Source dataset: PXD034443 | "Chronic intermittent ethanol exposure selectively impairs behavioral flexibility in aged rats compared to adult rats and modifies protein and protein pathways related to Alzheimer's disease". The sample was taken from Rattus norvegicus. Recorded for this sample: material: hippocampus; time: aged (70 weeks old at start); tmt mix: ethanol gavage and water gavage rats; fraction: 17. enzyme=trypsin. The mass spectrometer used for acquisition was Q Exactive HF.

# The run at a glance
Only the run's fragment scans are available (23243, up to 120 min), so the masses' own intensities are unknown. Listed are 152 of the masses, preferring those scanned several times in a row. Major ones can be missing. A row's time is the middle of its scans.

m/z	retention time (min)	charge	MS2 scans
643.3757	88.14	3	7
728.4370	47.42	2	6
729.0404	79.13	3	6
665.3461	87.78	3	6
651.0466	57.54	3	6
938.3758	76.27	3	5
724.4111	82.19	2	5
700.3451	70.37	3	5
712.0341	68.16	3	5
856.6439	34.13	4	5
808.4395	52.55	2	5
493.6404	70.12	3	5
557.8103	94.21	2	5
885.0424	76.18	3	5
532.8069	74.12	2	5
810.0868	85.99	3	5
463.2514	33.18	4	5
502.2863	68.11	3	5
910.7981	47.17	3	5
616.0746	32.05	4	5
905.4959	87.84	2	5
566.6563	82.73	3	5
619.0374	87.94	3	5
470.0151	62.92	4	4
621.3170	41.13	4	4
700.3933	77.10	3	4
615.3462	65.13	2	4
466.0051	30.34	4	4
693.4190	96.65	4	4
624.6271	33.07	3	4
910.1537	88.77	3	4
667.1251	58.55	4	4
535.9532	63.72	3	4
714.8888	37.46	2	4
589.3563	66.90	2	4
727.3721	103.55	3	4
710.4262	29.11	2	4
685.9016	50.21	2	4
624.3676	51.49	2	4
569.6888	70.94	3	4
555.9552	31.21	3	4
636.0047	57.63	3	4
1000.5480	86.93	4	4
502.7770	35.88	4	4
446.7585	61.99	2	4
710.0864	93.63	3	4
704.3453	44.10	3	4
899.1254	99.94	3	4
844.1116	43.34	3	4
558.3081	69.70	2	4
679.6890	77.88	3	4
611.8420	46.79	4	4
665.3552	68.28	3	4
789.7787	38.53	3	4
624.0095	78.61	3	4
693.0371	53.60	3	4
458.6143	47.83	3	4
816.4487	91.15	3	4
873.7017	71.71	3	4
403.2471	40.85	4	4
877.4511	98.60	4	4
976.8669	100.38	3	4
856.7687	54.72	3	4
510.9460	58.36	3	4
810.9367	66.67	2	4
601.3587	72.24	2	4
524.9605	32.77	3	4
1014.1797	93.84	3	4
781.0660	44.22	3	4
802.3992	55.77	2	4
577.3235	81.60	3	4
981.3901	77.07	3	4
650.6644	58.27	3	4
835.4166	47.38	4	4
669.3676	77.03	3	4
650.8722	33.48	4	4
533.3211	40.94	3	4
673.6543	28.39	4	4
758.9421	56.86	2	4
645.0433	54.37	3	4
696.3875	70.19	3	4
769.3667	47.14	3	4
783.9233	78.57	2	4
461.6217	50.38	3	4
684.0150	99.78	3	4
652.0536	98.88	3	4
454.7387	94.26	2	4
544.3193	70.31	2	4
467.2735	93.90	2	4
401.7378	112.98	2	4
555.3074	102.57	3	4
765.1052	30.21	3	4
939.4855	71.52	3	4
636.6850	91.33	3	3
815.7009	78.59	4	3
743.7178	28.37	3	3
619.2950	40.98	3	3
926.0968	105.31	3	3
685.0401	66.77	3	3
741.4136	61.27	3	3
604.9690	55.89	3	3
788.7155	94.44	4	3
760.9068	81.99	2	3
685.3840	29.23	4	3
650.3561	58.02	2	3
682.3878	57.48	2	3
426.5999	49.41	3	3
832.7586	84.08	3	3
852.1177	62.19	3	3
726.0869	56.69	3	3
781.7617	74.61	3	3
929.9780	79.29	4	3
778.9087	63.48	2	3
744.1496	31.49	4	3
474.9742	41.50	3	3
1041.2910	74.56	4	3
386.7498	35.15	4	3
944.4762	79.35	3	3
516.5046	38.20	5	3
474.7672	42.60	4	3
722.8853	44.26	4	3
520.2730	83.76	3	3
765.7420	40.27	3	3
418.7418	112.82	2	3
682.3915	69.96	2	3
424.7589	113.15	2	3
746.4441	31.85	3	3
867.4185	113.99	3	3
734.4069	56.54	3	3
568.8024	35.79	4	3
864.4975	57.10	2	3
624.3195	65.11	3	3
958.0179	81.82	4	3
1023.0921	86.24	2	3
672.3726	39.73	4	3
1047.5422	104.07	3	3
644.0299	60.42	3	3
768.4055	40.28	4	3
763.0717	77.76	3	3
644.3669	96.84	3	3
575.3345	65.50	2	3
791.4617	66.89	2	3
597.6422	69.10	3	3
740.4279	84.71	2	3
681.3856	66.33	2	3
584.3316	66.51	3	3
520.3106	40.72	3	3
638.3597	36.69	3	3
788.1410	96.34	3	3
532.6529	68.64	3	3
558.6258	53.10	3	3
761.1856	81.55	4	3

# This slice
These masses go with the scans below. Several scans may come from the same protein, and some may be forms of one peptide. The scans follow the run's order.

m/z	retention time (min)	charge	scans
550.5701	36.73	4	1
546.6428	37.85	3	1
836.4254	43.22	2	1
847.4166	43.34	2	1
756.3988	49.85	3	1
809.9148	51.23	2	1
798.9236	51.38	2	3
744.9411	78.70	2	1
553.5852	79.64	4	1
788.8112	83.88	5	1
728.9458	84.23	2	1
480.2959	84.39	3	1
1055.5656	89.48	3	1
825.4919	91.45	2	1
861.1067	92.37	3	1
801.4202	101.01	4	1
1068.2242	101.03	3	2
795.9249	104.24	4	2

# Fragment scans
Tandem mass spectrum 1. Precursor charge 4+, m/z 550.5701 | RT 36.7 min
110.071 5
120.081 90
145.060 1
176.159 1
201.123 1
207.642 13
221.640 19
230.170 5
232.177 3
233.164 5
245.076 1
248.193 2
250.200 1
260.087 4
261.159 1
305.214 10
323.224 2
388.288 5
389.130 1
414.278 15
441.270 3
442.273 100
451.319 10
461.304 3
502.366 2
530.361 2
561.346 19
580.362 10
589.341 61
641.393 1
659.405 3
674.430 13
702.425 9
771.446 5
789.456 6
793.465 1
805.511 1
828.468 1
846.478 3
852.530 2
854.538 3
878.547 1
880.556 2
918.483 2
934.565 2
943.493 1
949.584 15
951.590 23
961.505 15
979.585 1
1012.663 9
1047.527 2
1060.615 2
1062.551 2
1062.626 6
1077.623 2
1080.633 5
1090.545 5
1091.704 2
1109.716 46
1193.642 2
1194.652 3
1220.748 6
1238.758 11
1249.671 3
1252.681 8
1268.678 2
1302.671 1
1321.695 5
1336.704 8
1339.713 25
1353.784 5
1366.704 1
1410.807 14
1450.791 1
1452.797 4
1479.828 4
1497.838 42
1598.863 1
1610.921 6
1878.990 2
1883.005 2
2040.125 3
Plausible peptides:
#1 (tmtpro)-HFISGDEPK(tmtpro)EK(tmtpro) (99%)
From: 2',3'-cyclic-nucleotide 3'-phosphodiesterase (Cnp, P13233)
Peak annotations:
b1+: 442.273
immonium F: 120.081
b2+: 589.341
y4+: 1109.716
y8+: 1497.838
b1++: 221.640
a2+: 561.346
a1+: 414.278
b6+: 961.505
y7+: 1410.807
a3+: 674.430
y5+: 1238.758
y1+: 451.319
tag ion: 305.214
y2+: 580.362
b3+: 702.425
y3+: 1012.663
y9+: 1610.921
b4+: 789.456
y5-H2O+: 1220.748
immonium H: 110.071
y6+: 1353.784
b7+: 1090.545
b4-H2O+: 771.446
internal FI-CO: 233.164
internal SGD: 260.087
y8-H2O+: 1479.828
internal EPK(tmtpro): 659.405
b5+: 846.478
internal PK(tmtpro)-CO: 502.366
internal PK(tmtpro): 530.361
a7+: 1062.551
y4-H2O+: 1091.704
b6-H2O+: 943.493
internal IS: 201.123
internal DE: 245.076
internal SG: 145.060
b5-H2O+: 828.468
internal SGDE: 389.130
internal FI: 261.159
internal EPK(tmtpro)-H2O: 641.393

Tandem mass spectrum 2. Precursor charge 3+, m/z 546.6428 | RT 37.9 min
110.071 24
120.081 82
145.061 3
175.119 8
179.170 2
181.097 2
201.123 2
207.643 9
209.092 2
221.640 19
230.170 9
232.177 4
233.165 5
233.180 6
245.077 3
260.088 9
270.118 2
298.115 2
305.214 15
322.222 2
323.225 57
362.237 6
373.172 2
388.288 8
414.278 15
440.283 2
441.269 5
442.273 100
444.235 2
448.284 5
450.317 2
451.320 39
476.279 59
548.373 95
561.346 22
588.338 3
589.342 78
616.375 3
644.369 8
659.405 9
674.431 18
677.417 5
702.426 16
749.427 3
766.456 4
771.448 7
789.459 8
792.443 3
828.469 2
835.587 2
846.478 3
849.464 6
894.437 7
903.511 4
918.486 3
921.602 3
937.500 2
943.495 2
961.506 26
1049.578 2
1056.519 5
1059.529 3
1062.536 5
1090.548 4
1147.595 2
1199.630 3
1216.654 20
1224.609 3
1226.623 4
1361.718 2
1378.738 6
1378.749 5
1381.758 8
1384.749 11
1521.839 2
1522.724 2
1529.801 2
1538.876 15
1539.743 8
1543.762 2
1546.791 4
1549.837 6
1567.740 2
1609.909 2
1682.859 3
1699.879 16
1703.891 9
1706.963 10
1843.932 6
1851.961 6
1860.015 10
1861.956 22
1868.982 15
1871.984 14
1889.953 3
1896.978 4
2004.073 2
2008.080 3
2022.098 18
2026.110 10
Against scan 1, this peptide measures about 561.34 Da lighter. The peaks in common include that scan's b1++, b2+, b3+, b4+, b5+, b6+, b7+ and y1+. Moved by the same mass: that scan's y4+ to 548.373 (y2+ here), y5+ to 677.417 (y3+ here), y6+ to 792.443 (y4+ here), y7+ to 849.464 (y5+ here), y9+ to 1049.578 (y7+ here).
Plausible peptides:
#1 (tmtpro)-HFISGDEPK(tmtpro) (99%)
From: 2',3'-cyclic-nucleotide 3'-phosphodiesterase (Cnp, P13233)
Peak annotations:
b1+: 442.273
y2+: 548.373
immonium F: 120.081
b2+: 589.342
y1+: 451.320
b6+: 961.506
immonium H: 110.071
a2+: 561.346
b1++: 221.640
a3+: 674.431
b3+: 702.426
a1+: 414.278
tag ion: 305.214
y3-H2O+: 659.405
internal SGD: 260.088
b4+: 789.459
b4-H2O+: 771.448
y5+: 849.464
y3+: 677.417
b7+: 1090.548
y4+: 792.443
internal DE: 245.077
internal SG: 145.061
b5+: 846.478
y6-H2O+: 918.486
b5-H2O+: 828.469
y7+: 1049.578
b6-H2O+: 943.495
internal IS: 201.123
internal ISGD: 373.172

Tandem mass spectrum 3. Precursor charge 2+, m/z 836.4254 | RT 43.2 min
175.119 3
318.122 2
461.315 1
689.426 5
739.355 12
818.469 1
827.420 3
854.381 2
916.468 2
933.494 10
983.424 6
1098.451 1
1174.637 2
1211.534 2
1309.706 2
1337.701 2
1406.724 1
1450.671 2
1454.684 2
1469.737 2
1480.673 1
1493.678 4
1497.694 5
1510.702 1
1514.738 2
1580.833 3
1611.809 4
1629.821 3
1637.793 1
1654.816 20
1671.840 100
Plausible peptides:
#1 (tmtpro)-RLDEDLAGYC(cam)R (99%)
From: 2',3'-cyclic-nucleotide 3'-phosphodiesterase (Cnp, P13233)
Peak annotations:
precursor+: 1671.840
y6+: 739.355
b5+: 933.494
y8+: 983.424
b3+: 689.426
y1+: 175.119
precursor-H2O++: 827.420
y10+: 1211.534
b8+: 1174.637
a9+: 1309.706
b9+: 1337.701
b5-NH3+: 916.468
y7+: 854.381
y2-NH3+: 318.122
b1+: 461.315
b4+: 818.469
y9+: 1098.451

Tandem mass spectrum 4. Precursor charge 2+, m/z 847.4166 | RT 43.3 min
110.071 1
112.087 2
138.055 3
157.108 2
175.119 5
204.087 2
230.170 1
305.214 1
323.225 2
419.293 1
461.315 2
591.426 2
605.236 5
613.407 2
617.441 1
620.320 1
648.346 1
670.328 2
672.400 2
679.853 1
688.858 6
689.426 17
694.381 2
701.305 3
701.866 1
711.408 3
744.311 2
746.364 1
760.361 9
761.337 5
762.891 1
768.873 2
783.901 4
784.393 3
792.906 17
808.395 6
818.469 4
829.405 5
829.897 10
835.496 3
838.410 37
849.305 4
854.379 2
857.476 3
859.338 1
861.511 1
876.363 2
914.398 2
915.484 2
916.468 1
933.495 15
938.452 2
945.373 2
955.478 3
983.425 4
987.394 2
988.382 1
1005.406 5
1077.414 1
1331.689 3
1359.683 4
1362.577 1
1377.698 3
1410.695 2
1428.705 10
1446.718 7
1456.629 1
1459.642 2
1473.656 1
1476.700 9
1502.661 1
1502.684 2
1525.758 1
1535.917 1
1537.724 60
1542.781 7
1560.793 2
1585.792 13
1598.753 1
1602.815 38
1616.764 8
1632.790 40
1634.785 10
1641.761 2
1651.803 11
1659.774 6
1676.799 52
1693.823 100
Compared with scan 3, this peptide measures about 21.98 Da heavier. Shared peaks include that scan's b1+, b3+, b4+ and y1+. Moved by the same mass: scan 3's b5+ to 955.478, b9+ to 1359.683, y7+ to 876.363, y8+ to 1005.406.
Plausible peptides:
#1 (tmtpro)-RLDEDLAGYC(cam)R and a sodium ion in place of a proton (+21.982 Da), position not fixed by the fragments (75%)
From: 2',3'-cyclic-nucleotide 3'-phosphodiesterase (Cnp, P13233), if the peptide is right
Peak annotations:
precursor+: 1693.823
precursor-H2O++: 838.410
b3+: 689.426
b10++: 760.361
y1+: 175.119
y8+: 1005.406
b9+: 1359.683
b4+: 818.469
a9+: 1331.689
b5+: 955.478
b1+: 461.315
y7+: 876.363
b5-NH3+: 938.452
y1-H2O+: 157.108
y8-H2O+: 987.394
b3-NH3+: 672.400
immonium R-NH3: 112.087
b10-NH3+: 1502.684
y7-NH3+: 859.338
y8-NH3+: 988.382
tag ion: 305.214

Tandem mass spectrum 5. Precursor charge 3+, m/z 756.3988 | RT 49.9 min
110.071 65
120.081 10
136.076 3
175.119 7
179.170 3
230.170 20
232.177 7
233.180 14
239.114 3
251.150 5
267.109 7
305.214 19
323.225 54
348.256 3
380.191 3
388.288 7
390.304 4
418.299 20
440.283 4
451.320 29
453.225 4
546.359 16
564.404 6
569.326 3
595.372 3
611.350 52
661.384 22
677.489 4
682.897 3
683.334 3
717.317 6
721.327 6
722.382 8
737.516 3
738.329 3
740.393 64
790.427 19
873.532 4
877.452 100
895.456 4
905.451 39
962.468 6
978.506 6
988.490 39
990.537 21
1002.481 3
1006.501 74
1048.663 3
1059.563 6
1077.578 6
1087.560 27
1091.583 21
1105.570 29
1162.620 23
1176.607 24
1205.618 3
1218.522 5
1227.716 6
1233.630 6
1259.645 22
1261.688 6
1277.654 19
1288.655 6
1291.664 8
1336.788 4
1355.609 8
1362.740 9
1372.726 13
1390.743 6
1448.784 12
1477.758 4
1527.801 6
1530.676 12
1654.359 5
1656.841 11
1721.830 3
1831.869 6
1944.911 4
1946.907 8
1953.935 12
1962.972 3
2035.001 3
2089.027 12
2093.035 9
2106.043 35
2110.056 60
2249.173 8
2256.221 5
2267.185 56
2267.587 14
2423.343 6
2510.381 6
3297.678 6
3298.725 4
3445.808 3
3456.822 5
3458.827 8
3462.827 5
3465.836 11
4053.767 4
Plausible peptides:
#1 (tmtpro)-LQDEDTVATLHEC(cam)K(tmtpro) (99%)
From: 2',3'-cyclic-nucleotide 3'-phosphodiesterase (Cnp, P13233)
Peak annotations:
y4+: 877.452
b6+: 1006.501
immonium H: 110.071
y3+: 740.393
precursor+: 2267.185
y2+: 611.350
b6-H2O+: 988.490
b5+: 905.451
y1+: 451.320
b7+: 1105.570
b7-H2O+: 1087.560
b8+: 1176.607
y7+: 1162.620
b9-H2O+: 1259.645
b3+: 661.384
y6+: 1091.583
y5+: 990.537
b1+: 418.299
b9+: 1277.654
tag ion: 305.214
b4+: 790.427
b2+: 546.359
b10-H2O+: 1372.726
b12+: 1656.841
y9+: 1362.740
y3-H2O+: 722.382
internal HE: 267.109
y13-H2O+: 1831.869
a6+: 978.506
a7+: 1077.578
y8+: 1261.688
b11+: 1527.801
b10+: 1390.743
internal LH: 251.150
y10+: 1477.758
a1+: 390.304
y12+: 1721.830
internal HE-CO: 239.114
internal LHE: 380.191

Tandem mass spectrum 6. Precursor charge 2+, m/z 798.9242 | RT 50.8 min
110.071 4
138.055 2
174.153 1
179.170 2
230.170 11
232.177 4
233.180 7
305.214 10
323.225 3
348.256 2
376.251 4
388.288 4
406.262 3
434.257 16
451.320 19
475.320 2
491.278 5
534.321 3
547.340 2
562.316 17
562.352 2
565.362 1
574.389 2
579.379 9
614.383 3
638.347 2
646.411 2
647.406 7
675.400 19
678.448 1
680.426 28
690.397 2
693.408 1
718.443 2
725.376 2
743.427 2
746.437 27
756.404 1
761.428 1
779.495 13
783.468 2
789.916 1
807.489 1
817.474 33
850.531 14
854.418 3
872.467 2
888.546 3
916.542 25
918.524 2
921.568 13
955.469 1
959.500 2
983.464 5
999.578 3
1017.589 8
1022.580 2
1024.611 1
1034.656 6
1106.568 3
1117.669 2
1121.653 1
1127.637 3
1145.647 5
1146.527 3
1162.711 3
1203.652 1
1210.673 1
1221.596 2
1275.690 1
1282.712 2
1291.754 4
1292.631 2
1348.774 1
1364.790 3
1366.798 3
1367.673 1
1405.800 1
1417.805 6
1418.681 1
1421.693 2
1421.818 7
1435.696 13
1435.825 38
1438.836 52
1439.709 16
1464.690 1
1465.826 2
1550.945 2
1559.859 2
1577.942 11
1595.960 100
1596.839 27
Plausible peptides:
#1 (tmtpro)-ADFSEEYK(tmtpro) (90%)
From: 2',3'-cyclic-nucleotide 3'-phosphodiesterase (Cnp, P13233)
Peak annotations:
precursor+: 1596.839
y1+: 451.320
tag ion: 305.214
b2+: 491.278
b6+: 983.464
b1+: 376.251
y6+: 1106.568
y2+: 614.383
b7+: 1146.527
b5+: 854.418
y3+: 743.427
y5+: 959.500
a1+: 348.256
y4+: 872.467
b4+: 725.376
b3+: 638.347
y7+: 1221.596
precursor-H2O++: 789.916
a6+: 955.469

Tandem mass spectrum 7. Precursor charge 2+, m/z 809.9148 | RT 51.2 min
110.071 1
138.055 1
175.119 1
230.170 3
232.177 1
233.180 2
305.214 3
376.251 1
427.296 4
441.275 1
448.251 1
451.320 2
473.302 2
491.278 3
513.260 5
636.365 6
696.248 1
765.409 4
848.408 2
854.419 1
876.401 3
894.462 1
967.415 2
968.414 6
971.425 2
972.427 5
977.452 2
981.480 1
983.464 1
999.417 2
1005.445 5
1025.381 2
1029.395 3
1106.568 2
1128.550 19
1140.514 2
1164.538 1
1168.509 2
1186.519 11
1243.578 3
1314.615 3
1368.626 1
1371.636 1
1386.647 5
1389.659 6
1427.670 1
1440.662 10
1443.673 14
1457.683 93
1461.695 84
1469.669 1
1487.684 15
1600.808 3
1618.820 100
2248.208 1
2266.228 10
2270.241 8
Plausible peptides: unassigned

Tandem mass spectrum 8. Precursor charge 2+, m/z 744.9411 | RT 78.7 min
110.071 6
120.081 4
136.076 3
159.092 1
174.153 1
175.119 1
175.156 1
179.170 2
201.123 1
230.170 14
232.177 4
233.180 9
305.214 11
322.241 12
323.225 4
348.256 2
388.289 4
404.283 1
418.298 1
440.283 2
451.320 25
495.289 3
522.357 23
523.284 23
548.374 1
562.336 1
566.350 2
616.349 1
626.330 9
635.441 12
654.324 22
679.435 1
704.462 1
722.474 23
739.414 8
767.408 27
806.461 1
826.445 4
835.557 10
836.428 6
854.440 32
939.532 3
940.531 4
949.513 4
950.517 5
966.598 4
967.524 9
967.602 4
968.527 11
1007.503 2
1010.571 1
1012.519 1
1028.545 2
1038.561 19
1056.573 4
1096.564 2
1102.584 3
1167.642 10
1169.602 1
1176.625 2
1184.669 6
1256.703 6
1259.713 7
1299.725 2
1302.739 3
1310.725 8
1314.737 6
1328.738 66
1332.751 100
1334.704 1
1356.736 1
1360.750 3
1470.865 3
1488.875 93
Plausible peptides:
#1 (tmtpro)-W(diox)MLSLAK(tmtpro) (90%)
From: 2',3'-cyclic-nucleotide 3'-phosphodiesterase (Cnp, P13233)
Peak annotations:
precursor+: 1488.875
b4+: 854.440
b3+: 767.408
y1+: 451.320
y2+: 522.357
y4+: 722.474
b1+: 523.284
b2+: 654.324
b6+: 1038.561
y3+: 635.441
b5+ iso1: 968.527
tag ion: 305.214
y5+: 835.557
a2+: 626.330
b5+: 967.524
a3+: 739.414
b4-H2O+: 836.428
b5-H2O+ iso1: 950.517
b5-H2O+: 949.513
a4+: 826.445
y6+ iso1: 967.602
y6+: 966.598
a1+: 495.289
a5+: 939.532
immonium W: 159.092
y4-H2O+: 704.462
a6+: 1010.571

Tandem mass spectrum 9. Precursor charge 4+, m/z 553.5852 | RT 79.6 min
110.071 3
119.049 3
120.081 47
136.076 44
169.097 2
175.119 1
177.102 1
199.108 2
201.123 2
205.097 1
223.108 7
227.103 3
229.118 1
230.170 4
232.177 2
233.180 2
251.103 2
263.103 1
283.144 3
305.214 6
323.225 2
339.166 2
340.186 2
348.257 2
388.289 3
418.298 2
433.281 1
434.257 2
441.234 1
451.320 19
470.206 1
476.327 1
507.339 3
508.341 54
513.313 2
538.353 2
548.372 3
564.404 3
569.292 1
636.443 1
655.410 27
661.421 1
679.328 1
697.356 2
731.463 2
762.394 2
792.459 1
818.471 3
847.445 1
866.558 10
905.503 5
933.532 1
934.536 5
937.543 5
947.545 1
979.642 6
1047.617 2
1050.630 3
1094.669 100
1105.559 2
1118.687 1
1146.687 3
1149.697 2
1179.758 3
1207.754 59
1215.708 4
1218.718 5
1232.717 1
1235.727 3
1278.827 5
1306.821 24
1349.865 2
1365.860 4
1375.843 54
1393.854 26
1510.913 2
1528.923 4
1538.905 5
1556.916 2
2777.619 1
Plausible peptides:
#1 (tmtpro)-EK(tmtpro)LDLVSYFGK(tmtpro) (99%)
From: 2',3'-cyclic-nucleotide 3'-phosphodiesterase (Cnp, P13233)
Peak annotations:
b4+: 1094.669
b5+: 1207.754
b7-H2O+: 1375.843
y2+: 508.341
immonium F: 120.081
immonium Y: 136.076
y3+: 655.410
b7+: 1393.854
b6+: 1306.821
y1+: 451.320
b2+: 866.558
internal SY-CO: 223.108
b3+: 979.642
tag ion: 305.214
b8-H2O+: 1538.905
y5+: 905.503
a6+: 1278.827
a8+: 1528.923
a7+: 1365.860
a5+: 1179.758
y4+: 818.471
internal SY: 251.103
b1+: 434.257
b8+: 1556.916
internal LD-CO: 201.123
internal FG: 205.097
internal LD: 229.118
internal FG-CO: 177.102
internal K(tmtpro)LD: 661.421

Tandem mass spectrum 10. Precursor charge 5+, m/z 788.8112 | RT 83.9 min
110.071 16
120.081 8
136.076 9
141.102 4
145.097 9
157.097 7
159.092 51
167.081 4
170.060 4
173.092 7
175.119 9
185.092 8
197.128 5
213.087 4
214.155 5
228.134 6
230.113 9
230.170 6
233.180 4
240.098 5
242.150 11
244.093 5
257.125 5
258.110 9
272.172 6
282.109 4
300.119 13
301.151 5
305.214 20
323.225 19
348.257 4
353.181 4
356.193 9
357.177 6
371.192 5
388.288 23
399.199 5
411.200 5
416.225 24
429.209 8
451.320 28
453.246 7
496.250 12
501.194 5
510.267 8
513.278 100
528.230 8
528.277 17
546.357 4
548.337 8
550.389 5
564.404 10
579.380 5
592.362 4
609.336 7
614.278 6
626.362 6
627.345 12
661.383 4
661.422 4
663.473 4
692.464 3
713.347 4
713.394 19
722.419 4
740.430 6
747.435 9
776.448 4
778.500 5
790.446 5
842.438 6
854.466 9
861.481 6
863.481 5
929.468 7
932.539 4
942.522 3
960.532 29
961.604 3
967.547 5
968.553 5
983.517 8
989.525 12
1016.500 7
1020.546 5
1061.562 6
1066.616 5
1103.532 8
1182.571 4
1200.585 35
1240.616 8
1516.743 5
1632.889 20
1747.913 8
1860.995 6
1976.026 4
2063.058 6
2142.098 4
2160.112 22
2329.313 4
Plausible peptides:
#1 TAGAQVVLNEQELQLWPSDLDK(tmtpro)PSSSESLPPGSR (99%)
From: 2',3'-cyclic-nucleotide 3'-phosphodiesterase (Cnp, P13233)
Peak annotations:
y5+: 513.278
immonium W: 159.092
y12+: 1200.585
internal PSDLDK(tmtpro): 960.532
y4+: 416.225
y18+: 2160.112
tag ion: 305.214
y13+: 1632.889
y7+: 713.394
b6+: 528.277
internal PSD: 300.119
y5-NH3+: 496.250
b7+: 627.345
internal LQ: 242.150
a2+: 145.097
y1+: 175.119
b9+: 854.466
internal GAQV: 356.193
internal EQ: 258.110
b3+: 230.113
y14+: 1747.913
b12+: 1240.616
y11+: 1103.532
internal DK(tmtpro): 548.337
b6-H2O+: 510.267
internal PSDLD: 528.230
internal PS: 185.092
b10+: 983.517
b5+: 429.209
y10+: 1016.500
y9+: 929.468
internal PS-CO: 157.097
b7-H2O+: 609.336
b2+: 173.092
b8+: 740.430
y15+: 1860.995
internal QV: 228.134
y8+: 842.438
internal LNE: 357.177
y17+: 2063.058
y6+: 626.362
b5-H2O+: 411.200
internal QEL: 371.192
internal GAQ: 257.125
b4+: 301.151
internal NEQE: 501.194
internal NE: 244.093
internal EQ-H2O: 240.098
y4-NH3+: 399.199
internal LQ-CO: 214.155
y12-H2O+: 1182.571
b8-H2O+: 722.419
internal PSD-H2O: 282.109
internal QEL-H2O: 353.181
internal PS-H2O: 167.081
internal LDK(tmtpro): 661.422
y16+: 1976.026
internal DLDK(tmtpro): 776.448
y18-H2O+: 2142.098

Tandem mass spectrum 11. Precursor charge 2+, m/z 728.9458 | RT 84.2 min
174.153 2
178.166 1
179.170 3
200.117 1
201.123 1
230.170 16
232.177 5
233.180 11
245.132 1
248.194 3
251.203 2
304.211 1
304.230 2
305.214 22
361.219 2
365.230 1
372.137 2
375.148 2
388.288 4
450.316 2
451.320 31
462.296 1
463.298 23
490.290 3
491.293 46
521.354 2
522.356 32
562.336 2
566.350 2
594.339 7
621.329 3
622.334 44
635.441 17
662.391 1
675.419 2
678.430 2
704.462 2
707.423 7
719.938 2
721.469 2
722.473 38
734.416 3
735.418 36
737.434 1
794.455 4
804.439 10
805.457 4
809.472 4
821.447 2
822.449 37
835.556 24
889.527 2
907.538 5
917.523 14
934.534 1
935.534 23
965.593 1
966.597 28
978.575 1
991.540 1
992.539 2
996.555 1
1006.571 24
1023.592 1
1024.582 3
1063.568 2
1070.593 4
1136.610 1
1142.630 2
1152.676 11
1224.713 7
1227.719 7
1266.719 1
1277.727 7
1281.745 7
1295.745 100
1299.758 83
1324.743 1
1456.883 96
Compared with scan 8, this peptide measures about 31.99 Da lighter. Recurring here: scan 8's y1+, y2+, y3+, y4+, y5+ and y6+. Shifted by that mass: that scan's b1+ to 491.293, b2+ to 622.334, b3+ to 735.418, b4+ to 822.449, b5+ to 935.534.
Plausible peptides:
#1 (tmtpro)-WMLSLAK(tmtpro) (99%)
From: 2',3'-cyclic-nucleotide 3'-phosphodiesterase (Cnp, P13233)
Peak annotations:
precursor+: 1456.883
b1+: 491.293
b2+: 622.334
y4+: 722.473
b4+: 822.449
b3+: 735.418
y2+: 522.356
y1+: 451.320
y6+: 966.597
b6+: 1006.571
y5+: 835.556
a1+: 463.298
b5+: 935.534
tag ion: 305.214
y3+: 635.441
b5-H2O+: 917.523
b4-H2O+: 804.439
a2+: 594.339
a3+: 707.423
a5+: 907.538
a4+: 794.455
precursor-H2O++: 719.938
y4-H2O+: 704.462
a6+: 978.575
internal ML: 245.132
internal LS: 201.123

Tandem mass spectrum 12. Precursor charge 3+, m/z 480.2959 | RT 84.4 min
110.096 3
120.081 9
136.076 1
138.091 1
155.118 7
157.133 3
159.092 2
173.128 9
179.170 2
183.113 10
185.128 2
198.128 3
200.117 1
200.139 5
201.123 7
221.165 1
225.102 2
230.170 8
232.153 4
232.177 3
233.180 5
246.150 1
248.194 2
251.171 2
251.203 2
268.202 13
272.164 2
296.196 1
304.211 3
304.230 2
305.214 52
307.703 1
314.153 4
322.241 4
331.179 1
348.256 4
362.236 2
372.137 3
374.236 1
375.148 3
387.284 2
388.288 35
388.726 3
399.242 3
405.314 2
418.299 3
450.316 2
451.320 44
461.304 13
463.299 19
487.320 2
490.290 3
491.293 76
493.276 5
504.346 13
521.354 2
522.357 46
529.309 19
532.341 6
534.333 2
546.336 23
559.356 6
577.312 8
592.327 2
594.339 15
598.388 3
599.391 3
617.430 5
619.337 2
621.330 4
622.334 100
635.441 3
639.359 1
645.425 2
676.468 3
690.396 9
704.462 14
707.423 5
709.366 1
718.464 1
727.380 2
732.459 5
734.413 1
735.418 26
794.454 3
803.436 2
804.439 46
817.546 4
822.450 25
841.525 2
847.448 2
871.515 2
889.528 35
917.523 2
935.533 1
Plausible peptides: no reliable match

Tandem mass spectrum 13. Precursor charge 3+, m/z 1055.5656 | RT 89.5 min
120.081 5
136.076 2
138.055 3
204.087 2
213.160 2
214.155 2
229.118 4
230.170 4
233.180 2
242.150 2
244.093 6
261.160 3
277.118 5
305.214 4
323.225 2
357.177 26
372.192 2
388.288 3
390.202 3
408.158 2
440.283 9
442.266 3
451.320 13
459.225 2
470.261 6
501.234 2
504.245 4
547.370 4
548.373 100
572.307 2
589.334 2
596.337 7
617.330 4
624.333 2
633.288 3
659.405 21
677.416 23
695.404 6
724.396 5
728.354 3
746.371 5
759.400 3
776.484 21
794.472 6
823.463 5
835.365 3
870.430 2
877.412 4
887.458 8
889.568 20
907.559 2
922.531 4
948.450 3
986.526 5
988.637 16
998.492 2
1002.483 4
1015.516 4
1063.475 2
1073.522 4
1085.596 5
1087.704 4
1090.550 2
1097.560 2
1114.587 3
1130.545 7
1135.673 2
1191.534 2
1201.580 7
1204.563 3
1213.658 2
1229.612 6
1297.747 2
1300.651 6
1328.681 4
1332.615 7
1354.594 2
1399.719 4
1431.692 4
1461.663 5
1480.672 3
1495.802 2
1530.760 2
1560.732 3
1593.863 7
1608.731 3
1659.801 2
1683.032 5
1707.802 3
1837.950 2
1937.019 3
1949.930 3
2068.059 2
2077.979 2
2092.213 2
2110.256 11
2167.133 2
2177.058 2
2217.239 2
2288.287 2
Plausible peptides:
#1 (tmtpro)-LDQLFEMADQYQYQVVLVEPK(tmtpro) (90%)
From: 2',3'-cyclic-nucleotide 3'-phosphodiesterase (Cnp, P13233)
Peak annotations:
y2+: 548.373
internal DQL: 357.177
y3+: 677.416
y4+: 776.484
y3-H2O+: 659.405
y5+: 889.568
y6+: 988.637
y1+: 451.320
internal QVVL: 440.283
internal DQ: 244.093
internal FE: 277.118
immonium F: 120.081
tag ion: 305.214
y7+: 1087.704
internal VE: 229.118
internal DQLF: 504.245
b13+: 1949.930
internal LFE: 390.202
internal LF: 261.160
internal VL: 213.160
internal QL: 242.150
internal LFE-H2O: 372.192
immonium Y: 136.076
b15+: 2177.058
b14+: 2077.979
internal FEM: 408.158
internal QL-CO: 214.155

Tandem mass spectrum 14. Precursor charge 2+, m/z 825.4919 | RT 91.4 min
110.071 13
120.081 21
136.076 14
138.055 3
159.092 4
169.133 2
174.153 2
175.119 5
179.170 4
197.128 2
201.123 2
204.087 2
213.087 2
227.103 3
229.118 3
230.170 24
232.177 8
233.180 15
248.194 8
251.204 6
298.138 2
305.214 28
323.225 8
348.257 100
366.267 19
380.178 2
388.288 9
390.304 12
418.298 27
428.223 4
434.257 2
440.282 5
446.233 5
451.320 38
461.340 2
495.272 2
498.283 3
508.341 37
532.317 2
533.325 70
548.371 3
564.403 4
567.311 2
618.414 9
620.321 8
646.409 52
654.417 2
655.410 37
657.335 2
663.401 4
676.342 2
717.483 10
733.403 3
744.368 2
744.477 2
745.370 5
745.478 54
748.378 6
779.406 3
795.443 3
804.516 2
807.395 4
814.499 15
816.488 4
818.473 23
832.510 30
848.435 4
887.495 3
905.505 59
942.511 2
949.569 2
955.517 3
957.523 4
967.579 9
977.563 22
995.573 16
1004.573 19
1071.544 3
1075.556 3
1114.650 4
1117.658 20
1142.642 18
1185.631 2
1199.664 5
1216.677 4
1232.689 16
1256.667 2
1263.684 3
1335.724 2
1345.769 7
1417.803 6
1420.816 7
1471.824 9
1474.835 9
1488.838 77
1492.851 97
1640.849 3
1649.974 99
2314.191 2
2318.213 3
Relative to scan 9, the neutral mass is about 561.34 Da lighter. Shared peaks include scan 9's y1+, y2+, y3+, y4+ and y5+. Shifted by that mass: scan 9's b3+ to 418.298 (b1+ here), b4+ to 533.325 (b2+ here), b5+ to 646.409 (b3+ here), b6+ to 745.478 (b4+ here), b7+ to 832.510 (b5+ here).
Plausible peptides:
#1 (tmtpro)-LDLVSYFGK(tmtpro) (99%)
From: 2',3'-cyclic-nucleotide 3'-phosphodiesterase (Cnp, P13233)
Peak annotations:
precursor+: 1649.974
b2+: 533.325
y5+: 905.505
b4+: 745.478
b3+: 646.409
y1+: 451.320
y2+: 508.341
y3+: 655.410
b5+: 832.510
tag ion: 305.214
b1+: 418.298
y4+: 818.473
b6-H2O+: 977.563
immonium F: 120.081
y7+: 1117.658
y6+: 1004.573
b7+: 1142.642
b6+: 995.573
y8+: 1232.689
b5-H2O+: 814.499
immonium Y: 136.076
a1+: 390.304
a4+: 717.483
a6+: 967.579
a3+: 618.414
b8+: 1199.664
a7+: 1114.650
precursor-H2O++: 816.488
y5-H2O+: 887.495
internal DL: 229.118
a5+: 804.516
internal DL-CO: 201.123

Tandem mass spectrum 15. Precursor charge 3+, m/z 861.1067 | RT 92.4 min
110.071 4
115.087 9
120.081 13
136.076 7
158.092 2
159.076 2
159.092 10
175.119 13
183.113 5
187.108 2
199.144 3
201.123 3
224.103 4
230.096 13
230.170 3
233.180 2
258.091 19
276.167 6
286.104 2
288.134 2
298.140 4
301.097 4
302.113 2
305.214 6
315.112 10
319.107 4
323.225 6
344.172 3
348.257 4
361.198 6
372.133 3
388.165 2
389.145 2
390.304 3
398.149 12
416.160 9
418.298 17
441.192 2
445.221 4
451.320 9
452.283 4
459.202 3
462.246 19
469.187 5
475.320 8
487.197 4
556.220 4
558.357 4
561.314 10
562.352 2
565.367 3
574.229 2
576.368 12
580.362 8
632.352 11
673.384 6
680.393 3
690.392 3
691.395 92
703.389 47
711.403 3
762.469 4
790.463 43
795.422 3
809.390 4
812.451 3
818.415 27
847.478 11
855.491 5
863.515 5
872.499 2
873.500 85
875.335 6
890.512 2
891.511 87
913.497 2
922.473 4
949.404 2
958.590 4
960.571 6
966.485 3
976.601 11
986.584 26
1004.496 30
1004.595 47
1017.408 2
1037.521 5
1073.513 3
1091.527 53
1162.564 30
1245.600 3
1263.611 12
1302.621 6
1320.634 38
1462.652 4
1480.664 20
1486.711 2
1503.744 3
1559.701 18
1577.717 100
Plausible peptides:
#1 (tmtpro)-LGTDVTLPC(cam)GTASWDAAVTWR (99%)
From: Ciliary neurotrophic factor receptor subunit alpha (Cntfr, Q08406)
Peak annotations:
y14+: 1577.717
b4+: 691.395
b6+: 891.511
b6-H2O+: 873.500
y9+: 1091.527
y6+: 703.389
b7+: 1004.595
b5+: 790.463
y12+: 1320.634
y8+: 1004.496
y10+: 1162.564
y7+: 818.415
b7-H2O+: 986.584
y13+: 1480.664
internal PC(cam): 258.091
y3+: 462.246
y14-H2O+: 1559.701
b1+: 418.298
y1+: 175.119
internal PC(cam)-CO: 230.096
y11+: 1263.611
b3+: 576.368
y5+: 632.352
a7+: 976.601
internal PC(cam)G: 315.112
y4+: 561.314
immonium W: 159.092
internal PC(cam)GT: 416.160
b2+: 475.320
y2+: 361.198
b4-H2O+: 673.384
y12-H2O+: 1302.621
tag ion: 305.214
internal VT-H2O: 183.113
a6+: 863.515
internal C(cam)GT-H2O: 301.097
a5+: 762.469
internal PC(cam)GTA: 487.197
internal C(cam)GT: 319.107
y13-H2O+: 1462.652
b3-H2O+: 558.357
y3-NH3+: 445.221
y2-NH3+: 344.172
y9-H2O+: 1073.513
a1+: 390.304
internal VT: 201.123
y11-H2O+: 1245.600
internal PC(cam)GTAS: 574.229
internal SWD: 389.145
internal TW: 288.134
internal WD: 302.113
internal GT: 159.076
y1-NH3+: 158.092

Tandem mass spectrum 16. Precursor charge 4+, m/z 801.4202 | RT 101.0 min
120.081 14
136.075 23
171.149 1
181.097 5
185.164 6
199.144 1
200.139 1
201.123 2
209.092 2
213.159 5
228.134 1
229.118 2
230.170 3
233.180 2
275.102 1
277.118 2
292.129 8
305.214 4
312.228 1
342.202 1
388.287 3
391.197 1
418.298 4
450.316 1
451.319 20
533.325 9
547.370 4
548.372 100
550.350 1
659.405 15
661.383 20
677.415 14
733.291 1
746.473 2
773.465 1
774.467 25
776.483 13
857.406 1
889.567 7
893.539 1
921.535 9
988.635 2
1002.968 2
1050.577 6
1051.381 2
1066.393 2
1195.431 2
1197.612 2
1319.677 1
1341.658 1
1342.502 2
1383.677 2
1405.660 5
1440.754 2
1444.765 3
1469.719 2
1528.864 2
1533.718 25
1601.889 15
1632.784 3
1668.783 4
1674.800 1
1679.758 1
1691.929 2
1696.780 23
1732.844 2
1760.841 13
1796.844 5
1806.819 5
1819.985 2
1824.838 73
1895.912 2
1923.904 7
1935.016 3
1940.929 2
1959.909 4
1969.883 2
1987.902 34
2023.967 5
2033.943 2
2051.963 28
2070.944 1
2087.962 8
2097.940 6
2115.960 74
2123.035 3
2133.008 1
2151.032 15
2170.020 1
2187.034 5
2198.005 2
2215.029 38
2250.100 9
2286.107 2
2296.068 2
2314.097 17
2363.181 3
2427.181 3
Plausible peptides: no peptide assigned

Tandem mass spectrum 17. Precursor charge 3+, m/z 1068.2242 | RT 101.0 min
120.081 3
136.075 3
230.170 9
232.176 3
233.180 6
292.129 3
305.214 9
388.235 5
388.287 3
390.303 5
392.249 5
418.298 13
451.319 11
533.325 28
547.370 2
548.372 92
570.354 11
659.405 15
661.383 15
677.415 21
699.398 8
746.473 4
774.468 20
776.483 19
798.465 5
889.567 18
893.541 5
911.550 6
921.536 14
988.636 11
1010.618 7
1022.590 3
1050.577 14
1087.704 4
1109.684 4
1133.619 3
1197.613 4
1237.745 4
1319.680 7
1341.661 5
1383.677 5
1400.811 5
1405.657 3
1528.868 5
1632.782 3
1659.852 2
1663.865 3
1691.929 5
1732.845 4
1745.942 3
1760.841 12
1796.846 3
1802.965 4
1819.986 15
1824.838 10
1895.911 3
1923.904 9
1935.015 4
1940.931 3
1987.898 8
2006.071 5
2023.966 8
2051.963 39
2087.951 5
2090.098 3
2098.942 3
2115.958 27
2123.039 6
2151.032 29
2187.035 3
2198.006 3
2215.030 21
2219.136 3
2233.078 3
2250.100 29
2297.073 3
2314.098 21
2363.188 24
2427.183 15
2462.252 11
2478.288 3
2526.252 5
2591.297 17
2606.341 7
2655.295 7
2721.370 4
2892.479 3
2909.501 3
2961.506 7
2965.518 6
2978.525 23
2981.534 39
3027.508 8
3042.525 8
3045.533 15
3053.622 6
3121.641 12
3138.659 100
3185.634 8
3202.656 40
Plausible peptides: unassigned

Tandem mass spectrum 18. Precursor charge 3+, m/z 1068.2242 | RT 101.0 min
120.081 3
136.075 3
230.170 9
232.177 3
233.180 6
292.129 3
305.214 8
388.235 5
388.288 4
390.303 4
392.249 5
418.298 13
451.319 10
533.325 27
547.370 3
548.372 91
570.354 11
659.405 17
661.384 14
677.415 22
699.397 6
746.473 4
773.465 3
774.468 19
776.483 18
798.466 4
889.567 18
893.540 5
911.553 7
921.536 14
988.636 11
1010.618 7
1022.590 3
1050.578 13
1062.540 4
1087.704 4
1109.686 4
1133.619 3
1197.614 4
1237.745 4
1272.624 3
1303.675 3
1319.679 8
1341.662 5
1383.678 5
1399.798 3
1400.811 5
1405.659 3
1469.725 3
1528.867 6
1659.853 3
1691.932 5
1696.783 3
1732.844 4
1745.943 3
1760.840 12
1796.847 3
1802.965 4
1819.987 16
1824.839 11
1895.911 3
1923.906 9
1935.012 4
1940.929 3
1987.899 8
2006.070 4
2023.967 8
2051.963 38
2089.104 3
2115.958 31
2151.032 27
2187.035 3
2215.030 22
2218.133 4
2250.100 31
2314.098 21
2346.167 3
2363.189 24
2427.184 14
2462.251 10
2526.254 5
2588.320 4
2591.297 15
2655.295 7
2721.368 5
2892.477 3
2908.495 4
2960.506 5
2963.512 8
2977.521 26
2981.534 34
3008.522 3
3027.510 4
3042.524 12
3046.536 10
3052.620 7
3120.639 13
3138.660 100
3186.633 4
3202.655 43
Plausible peptides: no reliable match

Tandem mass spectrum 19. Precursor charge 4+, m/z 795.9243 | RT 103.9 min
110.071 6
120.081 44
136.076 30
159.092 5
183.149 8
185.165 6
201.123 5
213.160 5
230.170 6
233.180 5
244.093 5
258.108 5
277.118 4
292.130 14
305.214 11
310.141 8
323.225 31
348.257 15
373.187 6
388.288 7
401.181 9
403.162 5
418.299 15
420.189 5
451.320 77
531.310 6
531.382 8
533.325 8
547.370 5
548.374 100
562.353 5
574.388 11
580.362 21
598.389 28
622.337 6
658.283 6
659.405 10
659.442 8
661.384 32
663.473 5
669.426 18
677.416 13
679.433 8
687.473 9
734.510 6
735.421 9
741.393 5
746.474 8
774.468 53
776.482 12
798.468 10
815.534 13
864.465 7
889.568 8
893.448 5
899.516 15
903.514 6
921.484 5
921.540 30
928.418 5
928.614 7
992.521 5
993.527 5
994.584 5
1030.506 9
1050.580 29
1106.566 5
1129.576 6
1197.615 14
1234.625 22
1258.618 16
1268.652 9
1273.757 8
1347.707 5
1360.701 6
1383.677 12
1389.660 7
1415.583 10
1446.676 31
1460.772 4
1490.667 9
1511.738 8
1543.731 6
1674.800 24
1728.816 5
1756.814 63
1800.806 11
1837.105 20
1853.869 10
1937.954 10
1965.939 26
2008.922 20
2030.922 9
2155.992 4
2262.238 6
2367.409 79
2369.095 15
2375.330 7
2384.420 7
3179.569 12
Relative to scan 13, the neutral mass is about 15.99 Da heavier. The peaks in common include that scan's y1+, y2+, y3+, y4+ and y5+. Shifted by that mass: that scan's b13+ to 1965.939.
Plausible peptides:
#1 (tmtpro)-LDQLFEM(ox)ADQYQYQVVLVEPK(tmtpro) (99%)
From: 2',3'-cyclic-nucleotide 3'-phosphodiesterase (Cnp, P13233)
Peak annotations:
y2+: 548.374
y1+: 451.320
b4+: 774.468
immonium F: 120.081
b3+: 661.384
immonium Y: 136.076
b5+: 921.540
b6+: 1050.580
b13+: 1965.939
b11+: 1674.800
b1+: 418.299
b7+: 1197.615
internal QY: 292.130
y3+: 677.416
b9+: 1383.677
y4+: 776.482
tag ion: 305.214
y3-H2O+: 659.405
b8+: 1268.652
y5+: 889.568
a4+: 746.474
b10+: 1511.738
b2+: 533.325
internal VL-CO: 185.165
internal VL: 213.160
internal QYQ: 420.189
internal DQ: 244.093
internal FE: 277.118

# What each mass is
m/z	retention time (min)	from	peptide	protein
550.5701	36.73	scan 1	(tmtpro)-HFISGDEPK(tmtpro)EK(tmtpro)	Cnp
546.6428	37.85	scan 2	(tmtpro)-HFISGDEPK(tmtpro)	Cnp
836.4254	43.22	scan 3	(tmtpro)-RLDEDLAGYC(cam)R	Cnp
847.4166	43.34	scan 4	(tmtpro)-RLDEDLAGYC(cam)R with a sodium ion in place of a proton (+21.982 Da) (unlocalised) (uncertain)	Cnp, if the peptide is right
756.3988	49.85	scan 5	(tmtpro)-LQDEDTVATLHEC(cam)K(tmtpro)	Cnp
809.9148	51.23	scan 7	unassigned	-
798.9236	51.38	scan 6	(tmtpro)-ADFSEEYK(tmtpro)	Cnp
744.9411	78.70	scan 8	(tmtpro)-W(diox)MLSLAK(tmtpro)	Cnp
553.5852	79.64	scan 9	(tmtpro)-EK(tmtpro)LDLVSYFGK(tmtpro)	Cnp
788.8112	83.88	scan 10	TAGAQVVLNEQELQLWPSDLDK(tmtpro)PSSSESLPPGSR	Cnp
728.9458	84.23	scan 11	(tmtpro)-WMLSLAK(tmtpro)	Cnp
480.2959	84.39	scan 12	unassigned	-
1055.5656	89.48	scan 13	(tmtpro)-LDQLFEMADQYQYQVVLVEPK(tmtpro)	Cnp
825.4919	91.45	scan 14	(tmtpro)-LDLVSYFGK(tmtpro)	Cnp
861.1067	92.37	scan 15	(tmtpro)-LGTDVTLPC(cam)GTASWDAAVTWR	Cntfr
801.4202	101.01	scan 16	unassigned	-
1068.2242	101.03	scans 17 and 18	unassigned	-
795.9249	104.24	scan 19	(tmtpro)-LDQLFEM(ox)ADQYQYQVVLVEPK(tmtpro)	Cnp

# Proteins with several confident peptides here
- Scans 1, 2, 3, 5, 6, 8, 9, 10, 11, 13, 14 and 19: 10 peptides of 2',3'-cyclic-nucleotide 3'-phosphodiesterase (Cnp, P13233). These scans cover residues 37-50, 94-112, 130-150, 224-243, 294-327 and 379-385 of its 420 residues. Scan 4 may belong here too.